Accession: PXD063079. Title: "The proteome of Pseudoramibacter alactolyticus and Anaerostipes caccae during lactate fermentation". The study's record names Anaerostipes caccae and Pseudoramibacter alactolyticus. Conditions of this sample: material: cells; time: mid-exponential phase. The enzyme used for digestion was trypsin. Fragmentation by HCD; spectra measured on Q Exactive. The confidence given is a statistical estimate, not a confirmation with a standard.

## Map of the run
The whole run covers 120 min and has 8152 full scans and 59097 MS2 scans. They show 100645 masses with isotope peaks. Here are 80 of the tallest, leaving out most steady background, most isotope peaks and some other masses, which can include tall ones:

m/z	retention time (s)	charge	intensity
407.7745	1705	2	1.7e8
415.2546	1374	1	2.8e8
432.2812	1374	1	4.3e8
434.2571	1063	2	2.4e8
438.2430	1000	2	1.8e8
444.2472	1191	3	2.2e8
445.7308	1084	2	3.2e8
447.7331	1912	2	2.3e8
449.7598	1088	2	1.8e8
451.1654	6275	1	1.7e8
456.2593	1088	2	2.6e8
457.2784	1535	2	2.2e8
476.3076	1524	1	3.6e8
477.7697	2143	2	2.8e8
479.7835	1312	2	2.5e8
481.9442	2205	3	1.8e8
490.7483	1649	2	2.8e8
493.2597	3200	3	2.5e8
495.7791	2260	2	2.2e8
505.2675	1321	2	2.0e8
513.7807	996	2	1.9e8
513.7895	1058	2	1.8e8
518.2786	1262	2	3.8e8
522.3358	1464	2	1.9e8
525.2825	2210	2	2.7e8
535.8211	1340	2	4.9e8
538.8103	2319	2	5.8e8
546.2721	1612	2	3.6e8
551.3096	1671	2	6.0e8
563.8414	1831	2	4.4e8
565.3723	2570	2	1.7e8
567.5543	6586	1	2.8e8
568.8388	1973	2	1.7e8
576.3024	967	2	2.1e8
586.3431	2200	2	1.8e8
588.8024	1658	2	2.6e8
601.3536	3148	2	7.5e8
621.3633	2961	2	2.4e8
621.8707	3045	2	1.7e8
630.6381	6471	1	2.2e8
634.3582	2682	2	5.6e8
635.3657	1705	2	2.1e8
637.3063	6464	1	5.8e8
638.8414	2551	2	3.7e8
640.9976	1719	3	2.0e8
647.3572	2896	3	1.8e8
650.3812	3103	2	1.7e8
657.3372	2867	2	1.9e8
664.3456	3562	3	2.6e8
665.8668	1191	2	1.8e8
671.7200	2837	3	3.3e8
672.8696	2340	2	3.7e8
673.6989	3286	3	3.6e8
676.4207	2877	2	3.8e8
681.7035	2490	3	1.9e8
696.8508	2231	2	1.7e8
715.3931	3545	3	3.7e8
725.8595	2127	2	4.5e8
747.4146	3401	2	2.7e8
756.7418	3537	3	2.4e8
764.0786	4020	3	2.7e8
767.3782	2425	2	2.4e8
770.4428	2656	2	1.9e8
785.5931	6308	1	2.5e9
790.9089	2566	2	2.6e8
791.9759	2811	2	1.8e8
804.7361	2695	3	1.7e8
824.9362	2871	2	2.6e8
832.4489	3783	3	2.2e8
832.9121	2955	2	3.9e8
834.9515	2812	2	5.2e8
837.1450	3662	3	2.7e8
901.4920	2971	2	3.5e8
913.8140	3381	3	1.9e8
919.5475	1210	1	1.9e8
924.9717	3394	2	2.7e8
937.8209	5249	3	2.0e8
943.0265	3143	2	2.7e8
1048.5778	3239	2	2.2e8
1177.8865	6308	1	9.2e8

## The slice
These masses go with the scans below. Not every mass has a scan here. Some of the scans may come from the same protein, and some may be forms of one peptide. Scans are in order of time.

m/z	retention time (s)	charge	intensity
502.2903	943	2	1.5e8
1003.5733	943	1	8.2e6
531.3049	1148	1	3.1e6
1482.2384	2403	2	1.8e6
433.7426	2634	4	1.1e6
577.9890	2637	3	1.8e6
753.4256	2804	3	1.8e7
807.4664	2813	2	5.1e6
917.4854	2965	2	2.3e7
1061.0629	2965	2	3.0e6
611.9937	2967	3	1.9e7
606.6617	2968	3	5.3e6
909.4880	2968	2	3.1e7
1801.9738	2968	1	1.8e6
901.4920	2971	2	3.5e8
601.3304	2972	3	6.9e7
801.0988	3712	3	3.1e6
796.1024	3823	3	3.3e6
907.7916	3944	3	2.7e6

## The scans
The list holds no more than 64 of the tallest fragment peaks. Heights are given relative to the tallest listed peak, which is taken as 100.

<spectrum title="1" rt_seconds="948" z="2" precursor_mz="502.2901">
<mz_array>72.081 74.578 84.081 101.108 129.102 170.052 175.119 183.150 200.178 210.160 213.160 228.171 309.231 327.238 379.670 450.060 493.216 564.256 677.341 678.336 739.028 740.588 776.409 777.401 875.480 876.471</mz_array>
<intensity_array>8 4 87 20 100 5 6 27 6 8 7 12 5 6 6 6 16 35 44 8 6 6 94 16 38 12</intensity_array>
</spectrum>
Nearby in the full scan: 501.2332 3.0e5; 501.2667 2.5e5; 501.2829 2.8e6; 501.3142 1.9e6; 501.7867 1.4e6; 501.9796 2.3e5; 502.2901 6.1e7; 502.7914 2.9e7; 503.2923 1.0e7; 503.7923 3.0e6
Peak identities: y1 (175.12), y4 (493.22), y5 (564.26), y6 (677.34), y7 (776.41), y8 (875.48), b2 (228.17), b3 (327.24), b2-18 (210.16), b3-18 (309.23), a1 (101.11), a2 (200.18), internal-VI (213.16), V immonium (72.08), K-17 immonium (84.08)
Suggested sequence: KVVIASAC[Carbamidomethyl]R
Probability correct: 0.99

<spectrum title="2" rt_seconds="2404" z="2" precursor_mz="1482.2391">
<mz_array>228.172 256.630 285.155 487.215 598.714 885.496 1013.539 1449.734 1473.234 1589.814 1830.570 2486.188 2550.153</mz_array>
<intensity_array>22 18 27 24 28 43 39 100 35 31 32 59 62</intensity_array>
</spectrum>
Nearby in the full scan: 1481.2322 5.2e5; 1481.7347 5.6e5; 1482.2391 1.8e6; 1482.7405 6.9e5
Peak identities: y9 (885.50), y10 (1013.54), y15 (1589.81), b3 (285.16), b23-17 (2486.19)
Suggested sequence: ANVKPEQVDEVYM[Oxidation]GC[Carbamidomethyl]VIQAGLGQNVAR selected as M+2
Probability correct: 0.55

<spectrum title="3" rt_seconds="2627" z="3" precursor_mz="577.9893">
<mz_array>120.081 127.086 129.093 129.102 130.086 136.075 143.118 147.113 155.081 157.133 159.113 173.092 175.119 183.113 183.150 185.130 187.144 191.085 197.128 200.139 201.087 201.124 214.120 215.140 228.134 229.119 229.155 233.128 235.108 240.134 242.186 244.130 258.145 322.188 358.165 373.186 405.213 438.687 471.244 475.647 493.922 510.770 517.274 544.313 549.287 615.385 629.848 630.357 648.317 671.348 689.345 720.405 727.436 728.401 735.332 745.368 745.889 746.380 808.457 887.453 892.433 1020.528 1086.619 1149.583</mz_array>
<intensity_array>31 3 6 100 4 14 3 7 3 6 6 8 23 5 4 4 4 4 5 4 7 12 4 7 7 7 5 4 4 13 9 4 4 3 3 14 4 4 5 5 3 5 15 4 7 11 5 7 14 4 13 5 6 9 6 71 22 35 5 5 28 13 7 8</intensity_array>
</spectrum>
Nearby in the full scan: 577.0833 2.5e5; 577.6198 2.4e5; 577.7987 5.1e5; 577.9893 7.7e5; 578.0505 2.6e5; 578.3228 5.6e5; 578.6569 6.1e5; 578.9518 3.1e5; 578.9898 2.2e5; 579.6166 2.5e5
Peak identities: y1 (175.12), y4 (517.27), y5 (648.32), y6 (745.37), y6^2+ (373.19), y7 (892.43), y8 (1020.53), y8^2+ (510.77), y9 (1149.58), y11^2+ (689.35), y12^2+ (745.89), b2 (242.19), internal-EKF (405.21), internal-LDIE (471.24), F immonium (120.08)
Suggested sequence: LKLDIEKFPMNLDR
Probability correct: 0.99

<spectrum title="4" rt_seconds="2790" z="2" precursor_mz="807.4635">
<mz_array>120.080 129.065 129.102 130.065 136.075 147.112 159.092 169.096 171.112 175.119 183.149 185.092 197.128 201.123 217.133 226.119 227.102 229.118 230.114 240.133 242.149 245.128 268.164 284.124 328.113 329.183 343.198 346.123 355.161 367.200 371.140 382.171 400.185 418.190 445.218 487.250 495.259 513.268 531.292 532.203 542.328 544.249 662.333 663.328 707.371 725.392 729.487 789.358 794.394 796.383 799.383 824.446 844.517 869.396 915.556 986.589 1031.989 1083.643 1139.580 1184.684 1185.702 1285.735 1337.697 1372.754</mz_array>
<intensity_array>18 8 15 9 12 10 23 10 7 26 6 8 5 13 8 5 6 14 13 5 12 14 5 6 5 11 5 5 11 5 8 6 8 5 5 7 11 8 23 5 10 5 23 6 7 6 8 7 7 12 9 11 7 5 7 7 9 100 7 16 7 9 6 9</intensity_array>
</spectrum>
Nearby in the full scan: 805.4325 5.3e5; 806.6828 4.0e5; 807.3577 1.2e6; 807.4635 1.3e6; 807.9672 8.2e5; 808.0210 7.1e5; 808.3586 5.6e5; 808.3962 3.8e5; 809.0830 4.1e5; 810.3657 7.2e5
Peak identities: y1 (147.11), y7 (729.49), y8 (844.52), y9 (915.56), y10 (986.59), y11 (1083.64), y11^2+ (542.33), y12 (1184.68), y13 (1285.74), y14 (1372.75), b2 (129.07), b3 (242.15), b4 (329.18), y1-18 (129.10), b6-18 (513.27), internal-PAA (240.13), internal-PAAD (355.16)
Suggested sequence: GALSTTPAADLGSIVIK
Probability correct: 0.99

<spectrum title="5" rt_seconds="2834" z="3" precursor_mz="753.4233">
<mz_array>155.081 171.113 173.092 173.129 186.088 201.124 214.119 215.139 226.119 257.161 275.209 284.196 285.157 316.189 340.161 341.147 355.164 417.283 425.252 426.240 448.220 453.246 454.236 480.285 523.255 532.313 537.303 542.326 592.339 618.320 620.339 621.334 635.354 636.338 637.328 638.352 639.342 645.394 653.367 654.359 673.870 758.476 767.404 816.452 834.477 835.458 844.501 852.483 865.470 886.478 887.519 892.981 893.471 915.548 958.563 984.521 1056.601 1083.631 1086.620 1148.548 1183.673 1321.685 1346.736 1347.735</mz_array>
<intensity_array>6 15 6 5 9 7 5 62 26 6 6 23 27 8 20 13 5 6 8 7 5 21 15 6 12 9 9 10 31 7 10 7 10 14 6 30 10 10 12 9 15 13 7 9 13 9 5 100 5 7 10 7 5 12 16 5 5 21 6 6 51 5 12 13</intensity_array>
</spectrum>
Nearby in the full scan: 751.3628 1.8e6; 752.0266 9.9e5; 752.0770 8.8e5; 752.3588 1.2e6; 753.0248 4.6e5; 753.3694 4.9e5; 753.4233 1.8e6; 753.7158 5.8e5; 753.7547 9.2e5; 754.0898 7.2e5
Compared with scan 4, the neutral mass is about 644.34 Da heavier. Shared peaks include that scan's y8, y9, y11 and y11^2+. Moved by the same mass: that scan's b3 to 886.48 (b10 here).
Peak identities: y8 (844.50), y9 (915.55), y11 (1083.63), y11^2+ (542.33), b2 (173.09), b10 (886.48), y19-17^2+ (892.98), b2-18 (155.08)
Suggested sequence: TAVGKMGGALSTTPAADLGSIVIK
Probability correct: 0.60

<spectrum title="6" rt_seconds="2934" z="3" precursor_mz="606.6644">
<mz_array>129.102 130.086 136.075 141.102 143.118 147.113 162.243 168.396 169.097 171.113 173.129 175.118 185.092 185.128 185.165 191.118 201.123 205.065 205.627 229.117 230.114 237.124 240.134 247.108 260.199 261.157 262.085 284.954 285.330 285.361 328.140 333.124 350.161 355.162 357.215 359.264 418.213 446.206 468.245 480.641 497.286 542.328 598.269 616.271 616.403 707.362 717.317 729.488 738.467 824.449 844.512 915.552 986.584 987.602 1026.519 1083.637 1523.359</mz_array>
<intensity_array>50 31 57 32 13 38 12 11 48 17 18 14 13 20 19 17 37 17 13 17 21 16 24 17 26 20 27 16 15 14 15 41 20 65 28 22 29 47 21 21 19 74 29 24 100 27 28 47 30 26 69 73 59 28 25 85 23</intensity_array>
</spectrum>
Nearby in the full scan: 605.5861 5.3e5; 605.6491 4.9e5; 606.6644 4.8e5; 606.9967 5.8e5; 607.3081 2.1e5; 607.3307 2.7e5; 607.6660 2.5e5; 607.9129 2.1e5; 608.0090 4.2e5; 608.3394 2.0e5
Against scan 4, the neutral mass is about 204.06 Da heavier. Recurring here: that scan's y1, y7, y8, y9, y10, y11 and y11^2+. Shifted by that mass: scan 4's b2 to 333.12 (b4 here), b3 to 446.21 (b5 here).
Peak identities: y1 (147.11), y2 (260.20), y3 (359.26), y6 (616.40), y7 (729.49), y8 (844.51), y9 (915.55), y10 (986.58), y11 (1083.64), y11^2+ (542.33), b2 (205.07), b3 (262.09), b4 (333.12), b5 (446.21), y1-18 (129.10), y1-17 (130.09), b7-18 (616.27), b8-18 (717.32), a5 (418.21), internal-PA-28 (141.10), internal-LG-28 (143.12), internal-PA (169.10), internal-LG (171.11), internal-LS-28 (173.13), internal-AL (185.13), internal-LS (201.12), internal-DL (229.12), internal-PAA (240.13), internal-PAAD (355.16), internal-GSIV (357.22), internal-PAADL (468.25)
Suggested sequence: M[Oxidation]GGALSTTPAADLGSIVIK
Probability correct: 0.99

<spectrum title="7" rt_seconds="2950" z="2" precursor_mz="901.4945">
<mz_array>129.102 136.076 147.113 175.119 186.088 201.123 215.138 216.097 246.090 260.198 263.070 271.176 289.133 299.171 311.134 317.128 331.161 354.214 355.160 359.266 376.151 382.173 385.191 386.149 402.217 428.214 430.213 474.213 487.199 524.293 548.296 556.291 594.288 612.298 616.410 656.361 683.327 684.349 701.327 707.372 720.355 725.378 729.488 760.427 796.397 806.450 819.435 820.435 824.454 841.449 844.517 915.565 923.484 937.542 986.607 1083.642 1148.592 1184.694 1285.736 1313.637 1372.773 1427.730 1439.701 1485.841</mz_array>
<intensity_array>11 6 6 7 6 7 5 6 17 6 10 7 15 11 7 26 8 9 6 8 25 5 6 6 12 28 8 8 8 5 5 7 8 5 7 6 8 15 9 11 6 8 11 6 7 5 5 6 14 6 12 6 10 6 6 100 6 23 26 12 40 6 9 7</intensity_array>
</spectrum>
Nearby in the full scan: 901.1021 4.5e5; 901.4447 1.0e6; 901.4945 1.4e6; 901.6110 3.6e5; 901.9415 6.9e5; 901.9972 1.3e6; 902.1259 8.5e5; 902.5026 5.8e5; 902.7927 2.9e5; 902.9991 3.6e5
Relative to scan 6, the neutral mass is about 16.00 Da lighter. Shared peaks include that scan's y1, y2, y3, y6, y7, y8, y9 and y11. Shifted by that mass: scan 6's b3 to 246.09, b4 to 317.13, b5 to 430.21.
Peak identities: y1 (147.11), y2 (260.20), y3 (359.27), y6 (616.41), y7 (729.49), y8 (844.52), y9 (915.57), y11 (1083.64), y12 (1184.69), y13 (1285.74), y14 (1372.77), y15 (1485.84), b3 (246.09), b4 (317.13), b5 (430.21), y1-18 (129.10), b8-18 (701.33), a4 (289.13), a5 (402.22), internal-GGA (186.09), internal-LS (201.12), internal-GGAL (299.17), internal-PAAD (355.16)
Suggested sequence: MGGALSTTPAADLGSIVIK
Probability correct: 0.99

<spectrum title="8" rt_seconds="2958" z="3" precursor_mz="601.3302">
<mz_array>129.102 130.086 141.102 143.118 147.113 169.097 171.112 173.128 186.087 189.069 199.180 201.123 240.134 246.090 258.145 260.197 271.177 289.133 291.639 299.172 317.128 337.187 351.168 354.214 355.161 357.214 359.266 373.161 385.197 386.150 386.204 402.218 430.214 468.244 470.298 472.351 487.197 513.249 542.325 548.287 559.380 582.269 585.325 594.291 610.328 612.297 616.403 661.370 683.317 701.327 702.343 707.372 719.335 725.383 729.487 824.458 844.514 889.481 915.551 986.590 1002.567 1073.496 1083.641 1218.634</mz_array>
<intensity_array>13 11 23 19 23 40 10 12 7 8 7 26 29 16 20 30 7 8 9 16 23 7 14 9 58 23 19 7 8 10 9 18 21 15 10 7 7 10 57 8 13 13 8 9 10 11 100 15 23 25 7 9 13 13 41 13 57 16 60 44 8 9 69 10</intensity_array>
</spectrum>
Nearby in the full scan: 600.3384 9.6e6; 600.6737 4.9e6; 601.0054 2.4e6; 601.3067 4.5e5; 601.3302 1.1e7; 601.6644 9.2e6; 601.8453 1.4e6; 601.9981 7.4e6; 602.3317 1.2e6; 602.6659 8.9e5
Same neutral mass as scan 7, at another charge and at about the same time. Recurring here: scan 7's y1, y2, y3, y6, y7, y8, y9 and y11.
Peak identities: y1 (147.11), y2 (260.20), y3 (359.27), y4 (472.35), y5 (559.38), y6 (616.40), y7 (729.49), y8 (844.51), y9 (915.55), y10 (986.59), y11 (1083.64), y11^2+ (542.33), b2 (189.07), b3 (246.09), b4 (317.13), b5 (430.21), b8 (719.34), b12 (1073.50), y1-18 (129.10), y1-17 (130.09), b8-18 (701.33), a4 (289.13), a5 (402.22), internal-PA-28 (141.10), internal-LG-28 (143.12), internal-PA (169.10), internal-LG (171.11), internal-LS-28 (173.13), internal-GGA (186.09), internal-LS (201.12), internal-PAA (240.13), internal-LGS (258.15), internal-GGAL (299.17), internal-PAAD (355.16), internal-GSIV (357.21), internal-PAADL (468.24)
Suggested sequence: MGGALSTTPAADLGSIVIK
Probability correct: 0.99

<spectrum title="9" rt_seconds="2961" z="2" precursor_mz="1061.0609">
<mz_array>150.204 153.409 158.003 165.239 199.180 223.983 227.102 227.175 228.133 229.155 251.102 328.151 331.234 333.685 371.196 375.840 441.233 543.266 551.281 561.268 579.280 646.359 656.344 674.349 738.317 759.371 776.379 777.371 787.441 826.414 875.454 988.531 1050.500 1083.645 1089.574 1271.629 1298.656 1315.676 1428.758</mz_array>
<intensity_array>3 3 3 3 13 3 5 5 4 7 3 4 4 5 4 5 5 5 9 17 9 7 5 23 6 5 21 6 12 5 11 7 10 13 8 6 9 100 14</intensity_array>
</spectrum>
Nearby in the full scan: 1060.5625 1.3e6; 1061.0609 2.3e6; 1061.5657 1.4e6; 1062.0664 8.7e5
Peak identities: y3 (331.23), y7 (776.38), y8 (875.45), y9 (988.53), y10 (1089.57), y12 (1315.68), y13 (1428.76), b2 (227.18), y12-17 (1298.66), b7-18 (674.35), b8-18 (787.44), a2 (199.18), internal-PE (227.10), internal-SY (251.10), internal-PET (328.15), internal-LPET (441.23)
Suggested sequence: ILGTGSYLPETIVTNDDLAK selected as M+1
Probability correct: 0.90

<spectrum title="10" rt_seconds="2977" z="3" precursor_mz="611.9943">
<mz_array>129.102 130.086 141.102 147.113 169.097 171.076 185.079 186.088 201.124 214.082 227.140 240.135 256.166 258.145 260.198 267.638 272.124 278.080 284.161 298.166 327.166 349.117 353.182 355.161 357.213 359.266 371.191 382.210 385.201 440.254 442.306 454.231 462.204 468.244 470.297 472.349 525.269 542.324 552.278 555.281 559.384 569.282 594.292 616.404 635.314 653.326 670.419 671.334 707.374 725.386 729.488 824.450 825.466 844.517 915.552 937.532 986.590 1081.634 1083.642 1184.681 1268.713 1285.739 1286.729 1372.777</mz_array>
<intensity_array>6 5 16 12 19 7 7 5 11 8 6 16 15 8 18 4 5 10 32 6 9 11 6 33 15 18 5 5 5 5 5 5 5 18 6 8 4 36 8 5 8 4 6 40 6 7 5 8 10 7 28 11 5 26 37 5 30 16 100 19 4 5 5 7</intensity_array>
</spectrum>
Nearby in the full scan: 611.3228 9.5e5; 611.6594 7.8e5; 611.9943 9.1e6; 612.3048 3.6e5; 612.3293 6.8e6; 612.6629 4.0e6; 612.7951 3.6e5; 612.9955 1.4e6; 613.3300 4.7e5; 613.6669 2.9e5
Compared with scan 7, the neutral mass is about 31.99 Da heavier. The peaks in common include scan 7's y6, y7, y8, y9, y11, y12, y13 and y14. Shifted by that mass: that scan's b3 to 278.08, b4 to 349.12, b5 to 462.20.
Peak identities: y1 (147.11), y2 (260.20), y3 (359.27), y4 (472.35), y5 (559.38), y6 (616.40), y7 (729.49), y8 (844.52), y9 (915.55), y10 (986.59), y11 (1083.64), y11^2+ (542.32), y12 (1184.68), y13 (1285.74), y14 (1372.78), b3 (278.08), b4 (349.12), b5 (462.20), y1-18 (129.10), y1-17 (130.09), y13-17 (1268.71), internal-PA-28 (141.10), internal-PA (169.10), internal-GGA (186.09), internal-LS (201.12), internal-PAA (240.14), internal-LGS (258.15), internal-PAAD (355.16), internal-GSIV (357.21), internal-TTPA (371.19), internal-PAADL (468.24), internal-PAADLG (525.27)
Suggested sequence: M[Dioxidation]GGALSTTPAADLGSIVIK
Probability correct: 0.85

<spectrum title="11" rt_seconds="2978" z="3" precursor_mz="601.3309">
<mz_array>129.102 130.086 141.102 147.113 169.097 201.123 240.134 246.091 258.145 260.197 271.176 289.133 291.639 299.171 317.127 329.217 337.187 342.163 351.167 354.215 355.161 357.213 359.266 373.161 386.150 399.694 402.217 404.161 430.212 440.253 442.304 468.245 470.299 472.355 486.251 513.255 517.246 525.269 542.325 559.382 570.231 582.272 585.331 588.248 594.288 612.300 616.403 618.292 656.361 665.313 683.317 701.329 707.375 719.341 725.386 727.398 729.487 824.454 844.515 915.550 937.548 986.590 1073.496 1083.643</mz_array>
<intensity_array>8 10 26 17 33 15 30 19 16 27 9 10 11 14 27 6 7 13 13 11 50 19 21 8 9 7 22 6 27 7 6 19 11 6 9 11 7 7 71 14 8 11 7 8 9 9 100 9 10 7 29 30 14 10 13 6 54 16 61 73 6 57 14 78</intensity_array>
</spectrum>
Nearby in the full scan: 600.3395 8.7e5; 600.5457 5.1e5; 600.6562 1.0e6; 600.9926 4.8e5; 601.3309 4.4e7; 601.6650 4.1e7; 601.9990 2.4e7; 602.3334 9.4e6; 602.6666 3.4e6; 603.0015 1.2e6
The same precursor as scan 8 and at about the same time. Shared peaks include that scan's y5, y6, y7, y8, y9, y10, y11 and y11^2+.
Peak identities: y1 (147.11), y2 (260.20), y3 (359.27), y4 (472.36), y5 (559.38), y6 (616.40), y7 (729.49), y8 (844.52), y9 (915.55), y10 (986.59), y11 (1083.64), y11^2+ (542.33), b3 (246.09), b4 (317.13), b5 (430.21), b6 (517.25), b7 (618.29), b8 (719.34), b12 (1073.50), y1-18 (129.10), y1-17 (130.09), b8-18 (701.33), a4 (289.13), a5 (402.22), internal-PA-28 (141.10), internal-PA (169.10), internal-LS (201.12), internal-PAA (240.13), internal-LGS (258.15), internal-GGAL (299.17), internal-PAAD (355.16), internal-GSIV (357.21), internal-PAADL (468.25), internal-PAADLG (525.27)
Suggested sequence: MGGALSTTPAADLGSIVIK
Probability correct: 0.99

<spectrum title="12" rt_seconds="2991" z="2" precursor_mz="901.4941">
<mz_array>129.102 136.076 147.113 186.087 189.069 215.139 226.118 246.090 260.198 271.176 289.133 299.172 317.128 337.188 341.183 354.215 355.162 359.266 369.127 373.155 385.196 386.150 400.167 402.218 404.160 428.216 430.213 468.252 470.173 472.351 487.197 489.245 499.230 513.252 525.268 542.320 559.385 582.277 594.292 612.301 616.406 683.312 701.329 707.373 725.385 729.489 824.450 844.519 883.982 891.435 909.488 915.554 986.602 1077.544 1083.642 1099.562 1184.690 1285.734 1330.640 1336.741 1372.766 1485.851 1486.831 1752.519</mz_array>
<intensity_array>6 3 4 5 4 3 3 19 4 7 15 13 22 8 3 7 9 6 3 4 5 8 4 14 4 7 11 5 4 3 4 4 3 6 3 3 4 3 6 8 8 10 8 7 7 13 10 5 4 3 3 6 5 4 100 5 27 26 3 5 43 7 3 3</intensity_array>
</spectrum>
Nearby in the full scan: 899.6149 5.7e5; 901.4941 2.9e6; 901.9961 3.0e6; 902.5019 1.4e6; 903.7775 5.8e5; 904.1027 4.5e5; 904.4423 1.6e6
Same precursor as scan 7. Shared peaks include scan 7's y7, y8, y9, y11, y12, y13, y14 and y15.
Peak identities: y1 (147.11), y2 (260.20), y3 (359.27), y4 (472.35), y5 (559.39), y6 (616.41), y7 (729.49), y8 (844.52), y9 (915.55), y10 (986.60), y11 (1083.64), y11^2+ (542.32), y12 (1184.69), y13 (1285.73), y14 (1372.77), y15 (1485.85), b2 (189.07), b3 (246.09), b4 (317.13), b5 (430.21), b15 (1330.64), y1-18 (129.10), b6-18 (499.23), b8-18 (701.33), a4 (289.13), a5 (402.22), internal-GGA (186.09), internal-GGAL (299.17), internal-TPAA (341.18), internal-PAAD (355.16), internal-PAADLG (525.27)
Suggested sequence: MGGALSTTPAADLGSIVIK
Probability correct: 0.99

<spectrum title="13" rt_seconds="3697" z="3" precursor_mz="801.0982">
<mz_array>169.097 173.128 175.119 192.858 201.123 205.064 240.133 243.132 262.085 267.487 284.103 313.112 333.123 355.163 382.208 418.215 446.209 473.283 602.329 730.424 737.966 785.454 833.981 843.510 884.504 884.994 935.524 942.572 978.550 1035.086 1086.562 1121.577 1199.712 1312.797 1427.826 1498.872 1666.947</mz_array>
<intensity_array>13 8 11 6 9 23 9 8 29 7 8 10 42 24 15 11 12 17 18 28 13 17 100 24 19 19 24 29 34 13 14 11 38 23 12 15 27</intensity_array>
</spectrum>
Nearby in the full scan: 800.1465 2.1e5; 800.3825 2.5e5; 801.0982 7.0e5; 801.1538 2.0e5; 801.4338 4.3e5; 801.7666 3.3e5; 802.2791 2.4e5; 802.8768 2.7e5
Compared with scan 6, the neutral mass is about 583.30 Da heavier. Shared peaks include that scan's b2, b3, b4 and b5. Shifted by that mass: that scan's y1 to 730.42 (y6 here), y2 to 843.51 (y7 here), y3 to 942.57 (y8 here), y6 to 1199.71 (y11 here), y7 to 1312.80 (y12 here).
Peak identities: y1 (175.12), y4 (473.28), y5 (602.33), y6 (730.42), y7 (843.51), y8 (942.57), y11 (1199.71), y12 (1312.80), y13 (1427.83), y14 (1498.87), y15^2+ (785.45), y16 (1666.95), y16^2+ (833.98), y17^2+ (884.50), y19^2+ (978.55), y20^2+ (1035.09), b2 (205.06), b3 (262.09), b4 (333.12), b5 (446.21), b5-64 (382.21), a5 (418.22), internal-PA (169.10), internal-LS-28 (173.13), internal-LS (201.12), internal-PAA (240.13), internal-PAAD (355.16)
Suggested sequence: M[Oxidation]GGALSTTPAADLGSIVIKEALNR
Probability correct: 0.99

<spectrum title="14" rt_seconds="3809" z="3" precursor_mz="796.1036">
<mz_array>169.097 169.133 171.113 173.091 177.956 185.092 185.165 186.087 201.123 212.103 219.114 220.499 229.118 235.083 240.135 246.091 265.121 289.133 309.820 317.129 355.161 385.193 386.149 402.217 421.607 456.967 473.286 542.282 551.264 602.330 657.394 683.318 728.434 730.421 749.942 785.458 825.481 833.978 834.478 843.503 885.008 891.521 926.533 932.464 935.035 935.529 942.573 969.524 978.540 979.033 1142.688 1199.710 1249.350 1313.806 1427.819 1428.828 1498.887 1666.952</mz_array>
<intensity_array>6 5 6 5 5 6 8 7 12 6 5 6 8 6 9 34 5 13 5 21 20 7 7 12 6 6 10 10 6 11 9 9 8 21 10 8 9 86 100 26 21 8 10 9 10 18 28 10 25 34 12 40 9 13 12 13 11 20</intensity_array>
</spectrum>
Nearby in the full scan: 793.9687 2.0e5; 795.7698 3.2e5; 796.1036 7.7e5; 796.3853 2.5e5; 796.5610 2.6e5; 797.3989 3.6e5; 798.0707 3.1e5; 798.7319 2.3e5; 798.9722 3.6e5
Peak identities: y4 (473.29), y5 (602.33), y6 (730.42), y7 (843.50), y8 (942.57), y10 (1142.69), y11 (1199.71), y13 (1427.82), y14 (1498.89), y14^2+ (749.94), y15^2+ (785.46), y16 (1666.95), y16^2+ (833.98), y18^2+ (935.04), y19^2+ (978.54), b3 (246.09), b4 (317.13), y7-18 (825.48), y19-18^2+ (969.52), a4 (289.13), internal-PA (169.10), internal-LG (171.11), internal-GGA (186.09), internal-LS (201.12), internal-DL (229.12), internal-PAA (240.14), internal-PAAD (355.16), y16^2+ iso1 (834.48), y18^2+ iso1 (935.53), y19^2+ iso1 (979.03), y13 iso1 (1428.83)
Suggested sequence: MGGALSTTPAADLGSIVIKEALNR selected as M+1
Probability correct: 0.99

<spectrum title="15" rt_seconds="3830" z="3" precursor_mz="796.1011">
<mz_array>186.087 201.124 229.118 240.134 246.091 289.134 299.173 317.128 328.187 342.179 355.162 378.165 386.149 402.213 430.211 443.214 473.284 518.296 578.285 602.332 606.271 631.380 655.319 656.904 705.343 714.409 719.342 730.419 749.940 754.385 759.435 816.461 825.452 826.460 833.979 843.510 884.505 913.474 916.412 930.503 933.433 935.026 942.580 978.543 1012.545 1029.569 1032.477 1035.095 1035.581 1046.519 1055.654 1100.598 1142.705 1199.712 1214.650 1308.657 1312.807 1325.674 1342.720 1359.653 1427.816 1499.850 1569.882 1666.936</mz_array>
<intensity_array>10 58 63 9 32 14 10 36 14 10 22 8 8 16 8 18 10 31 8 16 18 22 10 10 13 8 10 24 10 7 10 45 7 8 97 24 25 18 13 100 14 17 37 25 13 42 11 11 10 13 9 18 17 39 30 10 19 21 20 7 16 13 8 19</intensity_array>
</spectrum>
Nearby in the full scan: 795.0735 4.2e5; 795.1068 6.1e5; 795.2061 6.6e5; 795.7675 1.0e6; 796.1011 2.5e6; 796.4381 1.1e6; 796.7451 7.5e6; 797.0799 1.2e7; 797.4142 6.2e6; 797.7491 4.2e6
Peak identities: y4 (473.28), y5 (602.33), y6 (730.42), y7 (843.51), y8 (942.58), y9 (1055.65), y10 (1142.71), y11 (1199.71), y12 (1312.81), y12^2+ (656.90), y13 (1427.82), y13^2+ (714.41), y14^2+ (749.94), y15 (1569.88), y16 (1666.94), y16^2+ (833.98), y17^2+ (884.51), y18^2+ (935.03), y19^2+ (978.54), y20^2+ (1035.10), b3 (246.09), b4 (317.13), b5 (430.21), b8 (719.34), y16-17^2+ (825.45), a4 (289.13), internal-GGA (186.09), internal-LS (201.12), internal-DL (229.12), internal-PAA (240.13), internal-ALN (299.17), internal-PAAD (355.16)
Suggested sequence: MGGALSTTPAADLGSIVIKEALNR selected as M+1
Probability correct: 0.99

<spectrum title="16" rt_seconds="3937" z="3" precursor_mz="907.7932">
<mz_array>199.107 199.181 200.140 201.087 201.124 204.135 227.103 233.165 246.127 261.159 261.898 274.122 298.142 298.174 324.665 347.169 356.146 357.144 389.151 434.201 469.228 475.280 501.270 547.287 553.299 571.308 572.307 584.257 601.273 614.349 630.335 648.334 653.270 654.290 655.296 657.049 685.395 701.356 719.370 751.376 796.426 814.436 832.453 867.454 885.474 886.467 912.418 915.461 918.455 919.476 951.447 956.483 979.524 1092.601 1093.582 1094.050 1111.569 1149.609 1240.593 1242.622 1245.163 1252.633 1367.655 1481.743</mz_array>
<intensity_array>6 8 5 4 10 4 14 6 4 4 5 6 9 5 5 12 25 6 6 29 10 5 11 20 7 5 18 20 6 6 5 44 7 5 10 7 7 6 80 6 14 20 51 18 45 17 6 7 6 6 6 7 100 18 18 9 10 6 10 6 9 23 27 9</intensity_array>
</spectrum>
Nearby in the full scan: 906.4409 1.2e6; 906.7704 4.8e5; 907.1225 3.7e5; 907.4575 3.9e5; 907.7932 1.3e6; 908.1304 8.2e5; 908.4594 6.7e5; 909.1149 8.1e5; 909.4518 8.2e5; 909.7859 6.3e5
Peak identities: y3 (347.17), y4 (434.20), y5 (547.29), y6 (648.33), y6^2+ (324.67), y7 (719.37), y8 (832.45), y9 (979.52), y10 (1092.60), y11 (1252.63), y12 (1367.66), y16^2+ (918.46), b2 (201.09), b5 (571.31), b8 (814.44), b9 (885.47), b11 (1111.57), b12 (1240.59), y7-18 (701.36), b5-18 (553.30), b8-18 (796.43), b9-18 (867.45), internal-PE-28 (199.11), internal-LS (201.12), internal-PE (227.10), internal-IF-28 (233.17), internal-C[Carbamidomethyl]I-28 (246.13), internal-IF (261.16), internal-C[Carbamidomethyl]I (274.12), internal-APE (298.14), internal-PEE (356.15), internal-LDC[Carbamidomethyl] (389.15), internal-PEEL (469.23), internal-PEELD (584.26), b5 iso1 (572.31)
Suggested sequence: EALKESGVAPEELDC[Carbamidomethyl]IFLATLSGDR selected as M+1
Probability correct: 0.99

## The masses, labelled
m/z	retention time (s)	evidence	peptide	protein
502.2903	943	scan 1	KVVIASAC[Carbamidomethyl]R	Acetyl-CoA acetyltransferase (B0M9N4)
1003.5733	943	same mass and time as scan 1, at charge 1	KVVIASAC[Carbamidomethyl]R	Acetyl-CoA acetyltransferase (B0M9N4)
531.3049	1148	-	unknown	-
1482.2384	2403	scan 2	ANVKPEQVDEVYM[Oxidation]GC[Carbamidomethyl]VIQAGLGQNVAR selected as M+2 (uncertain)	Acetyl-CoA acetyltransferase (B0M9N4), if the peptide is right
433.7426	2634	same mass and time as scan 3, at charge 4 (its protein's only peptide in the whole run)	LKLDIEKFPMNLDR	fabH (rests on one peptide)
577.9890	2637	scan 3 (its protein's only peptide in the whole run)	LKLDIEKFPMNLDR	fabH (rests on one peptide)
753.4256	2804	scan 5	TAVGKMGGALSTTPAADLGSIVIK (uncertain)	Acetyl-CoA acetyltransferase (B0M9N4), if the peptide is right
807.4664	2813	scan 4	GALSTTPAADLGSIVIK	Acetyl-CoA acetyltransferase (B0M9N4)
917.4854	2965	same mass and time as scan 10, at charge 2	M[Dioxidation]GGALSTTPAADLGSIVIK	Acetyl-CoA acetyltransferase (B0M9N4)
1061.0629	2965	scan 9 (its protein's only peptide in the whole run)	ILGTGSYLPETIVTNDDLAK selected as M+1	fabH (rests on one peptide)
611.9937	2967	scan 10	M[Dioxidation]GGALSTTPAADLGSIVIK	Acetyl-CoA acetyltransferase (B0M9N4)
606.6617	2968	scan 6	M[Oxidation]GGALSTTPAADLGSIVIK	Acetyl-CoA acetyltransferase (B0M9N4)
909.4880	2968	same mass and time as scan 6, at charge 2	M[Oxidation]GGALSTTPAADLGSIVIK	Acetyl-CoA acetyltransferase (B0M9N4)
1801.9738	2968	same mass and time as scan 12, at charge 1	MGGALSTTPAADLGSIVIK	Acetyl-CoA acetyltransferase (B0M9N4)
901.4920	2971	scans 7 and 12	MGGALSTTPAADLGSIVIK	Acetyl-CoA acetyltransferase (B0M9N4)
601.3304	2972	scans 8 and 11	MGGALSTTPAADLGSIVIK	Acetyl-CoA acetyltransferase (B0M9N4)
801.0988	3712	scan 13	M[Oxidation]GGALSTTPAADLGSIVIKEALNR	Acetyl-CoA acetyltransferase (B0M9N4)
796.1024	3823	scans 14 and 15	MGGALSTTPAADLGSIVIKEALNR selected as M+1	Acetyl-CoA acetyltransferase (B0M9N4)
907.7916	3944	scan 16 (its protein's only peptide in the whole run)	EALKESGVAPEELDC[Carbamidomethyl]IFLATLSGDR selected as M+1	fabH (rests on one peptide)

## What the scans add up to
- Scans 1, 4, 6, 7, 8, 10, 11, 12, 13, 14 and 15: 4 peptides of Acetyl-CoA acetyltransferase (ANACAC_00256, B0M9N4, Anaerostipes caccae). These scans cover residues 4-12 and 18-41 of its 393 residues. Scans 2 and 5 may belong here too.
- Scans 3, 9 and 16: 3 peptides of Beta-ketoacyl-[acyl-carrier-protein] synthase III (fabH, B0ME93, Anaerostipes caccae). These scans cover residues 5-24, 60-84 and 261-274 of its 320 residues.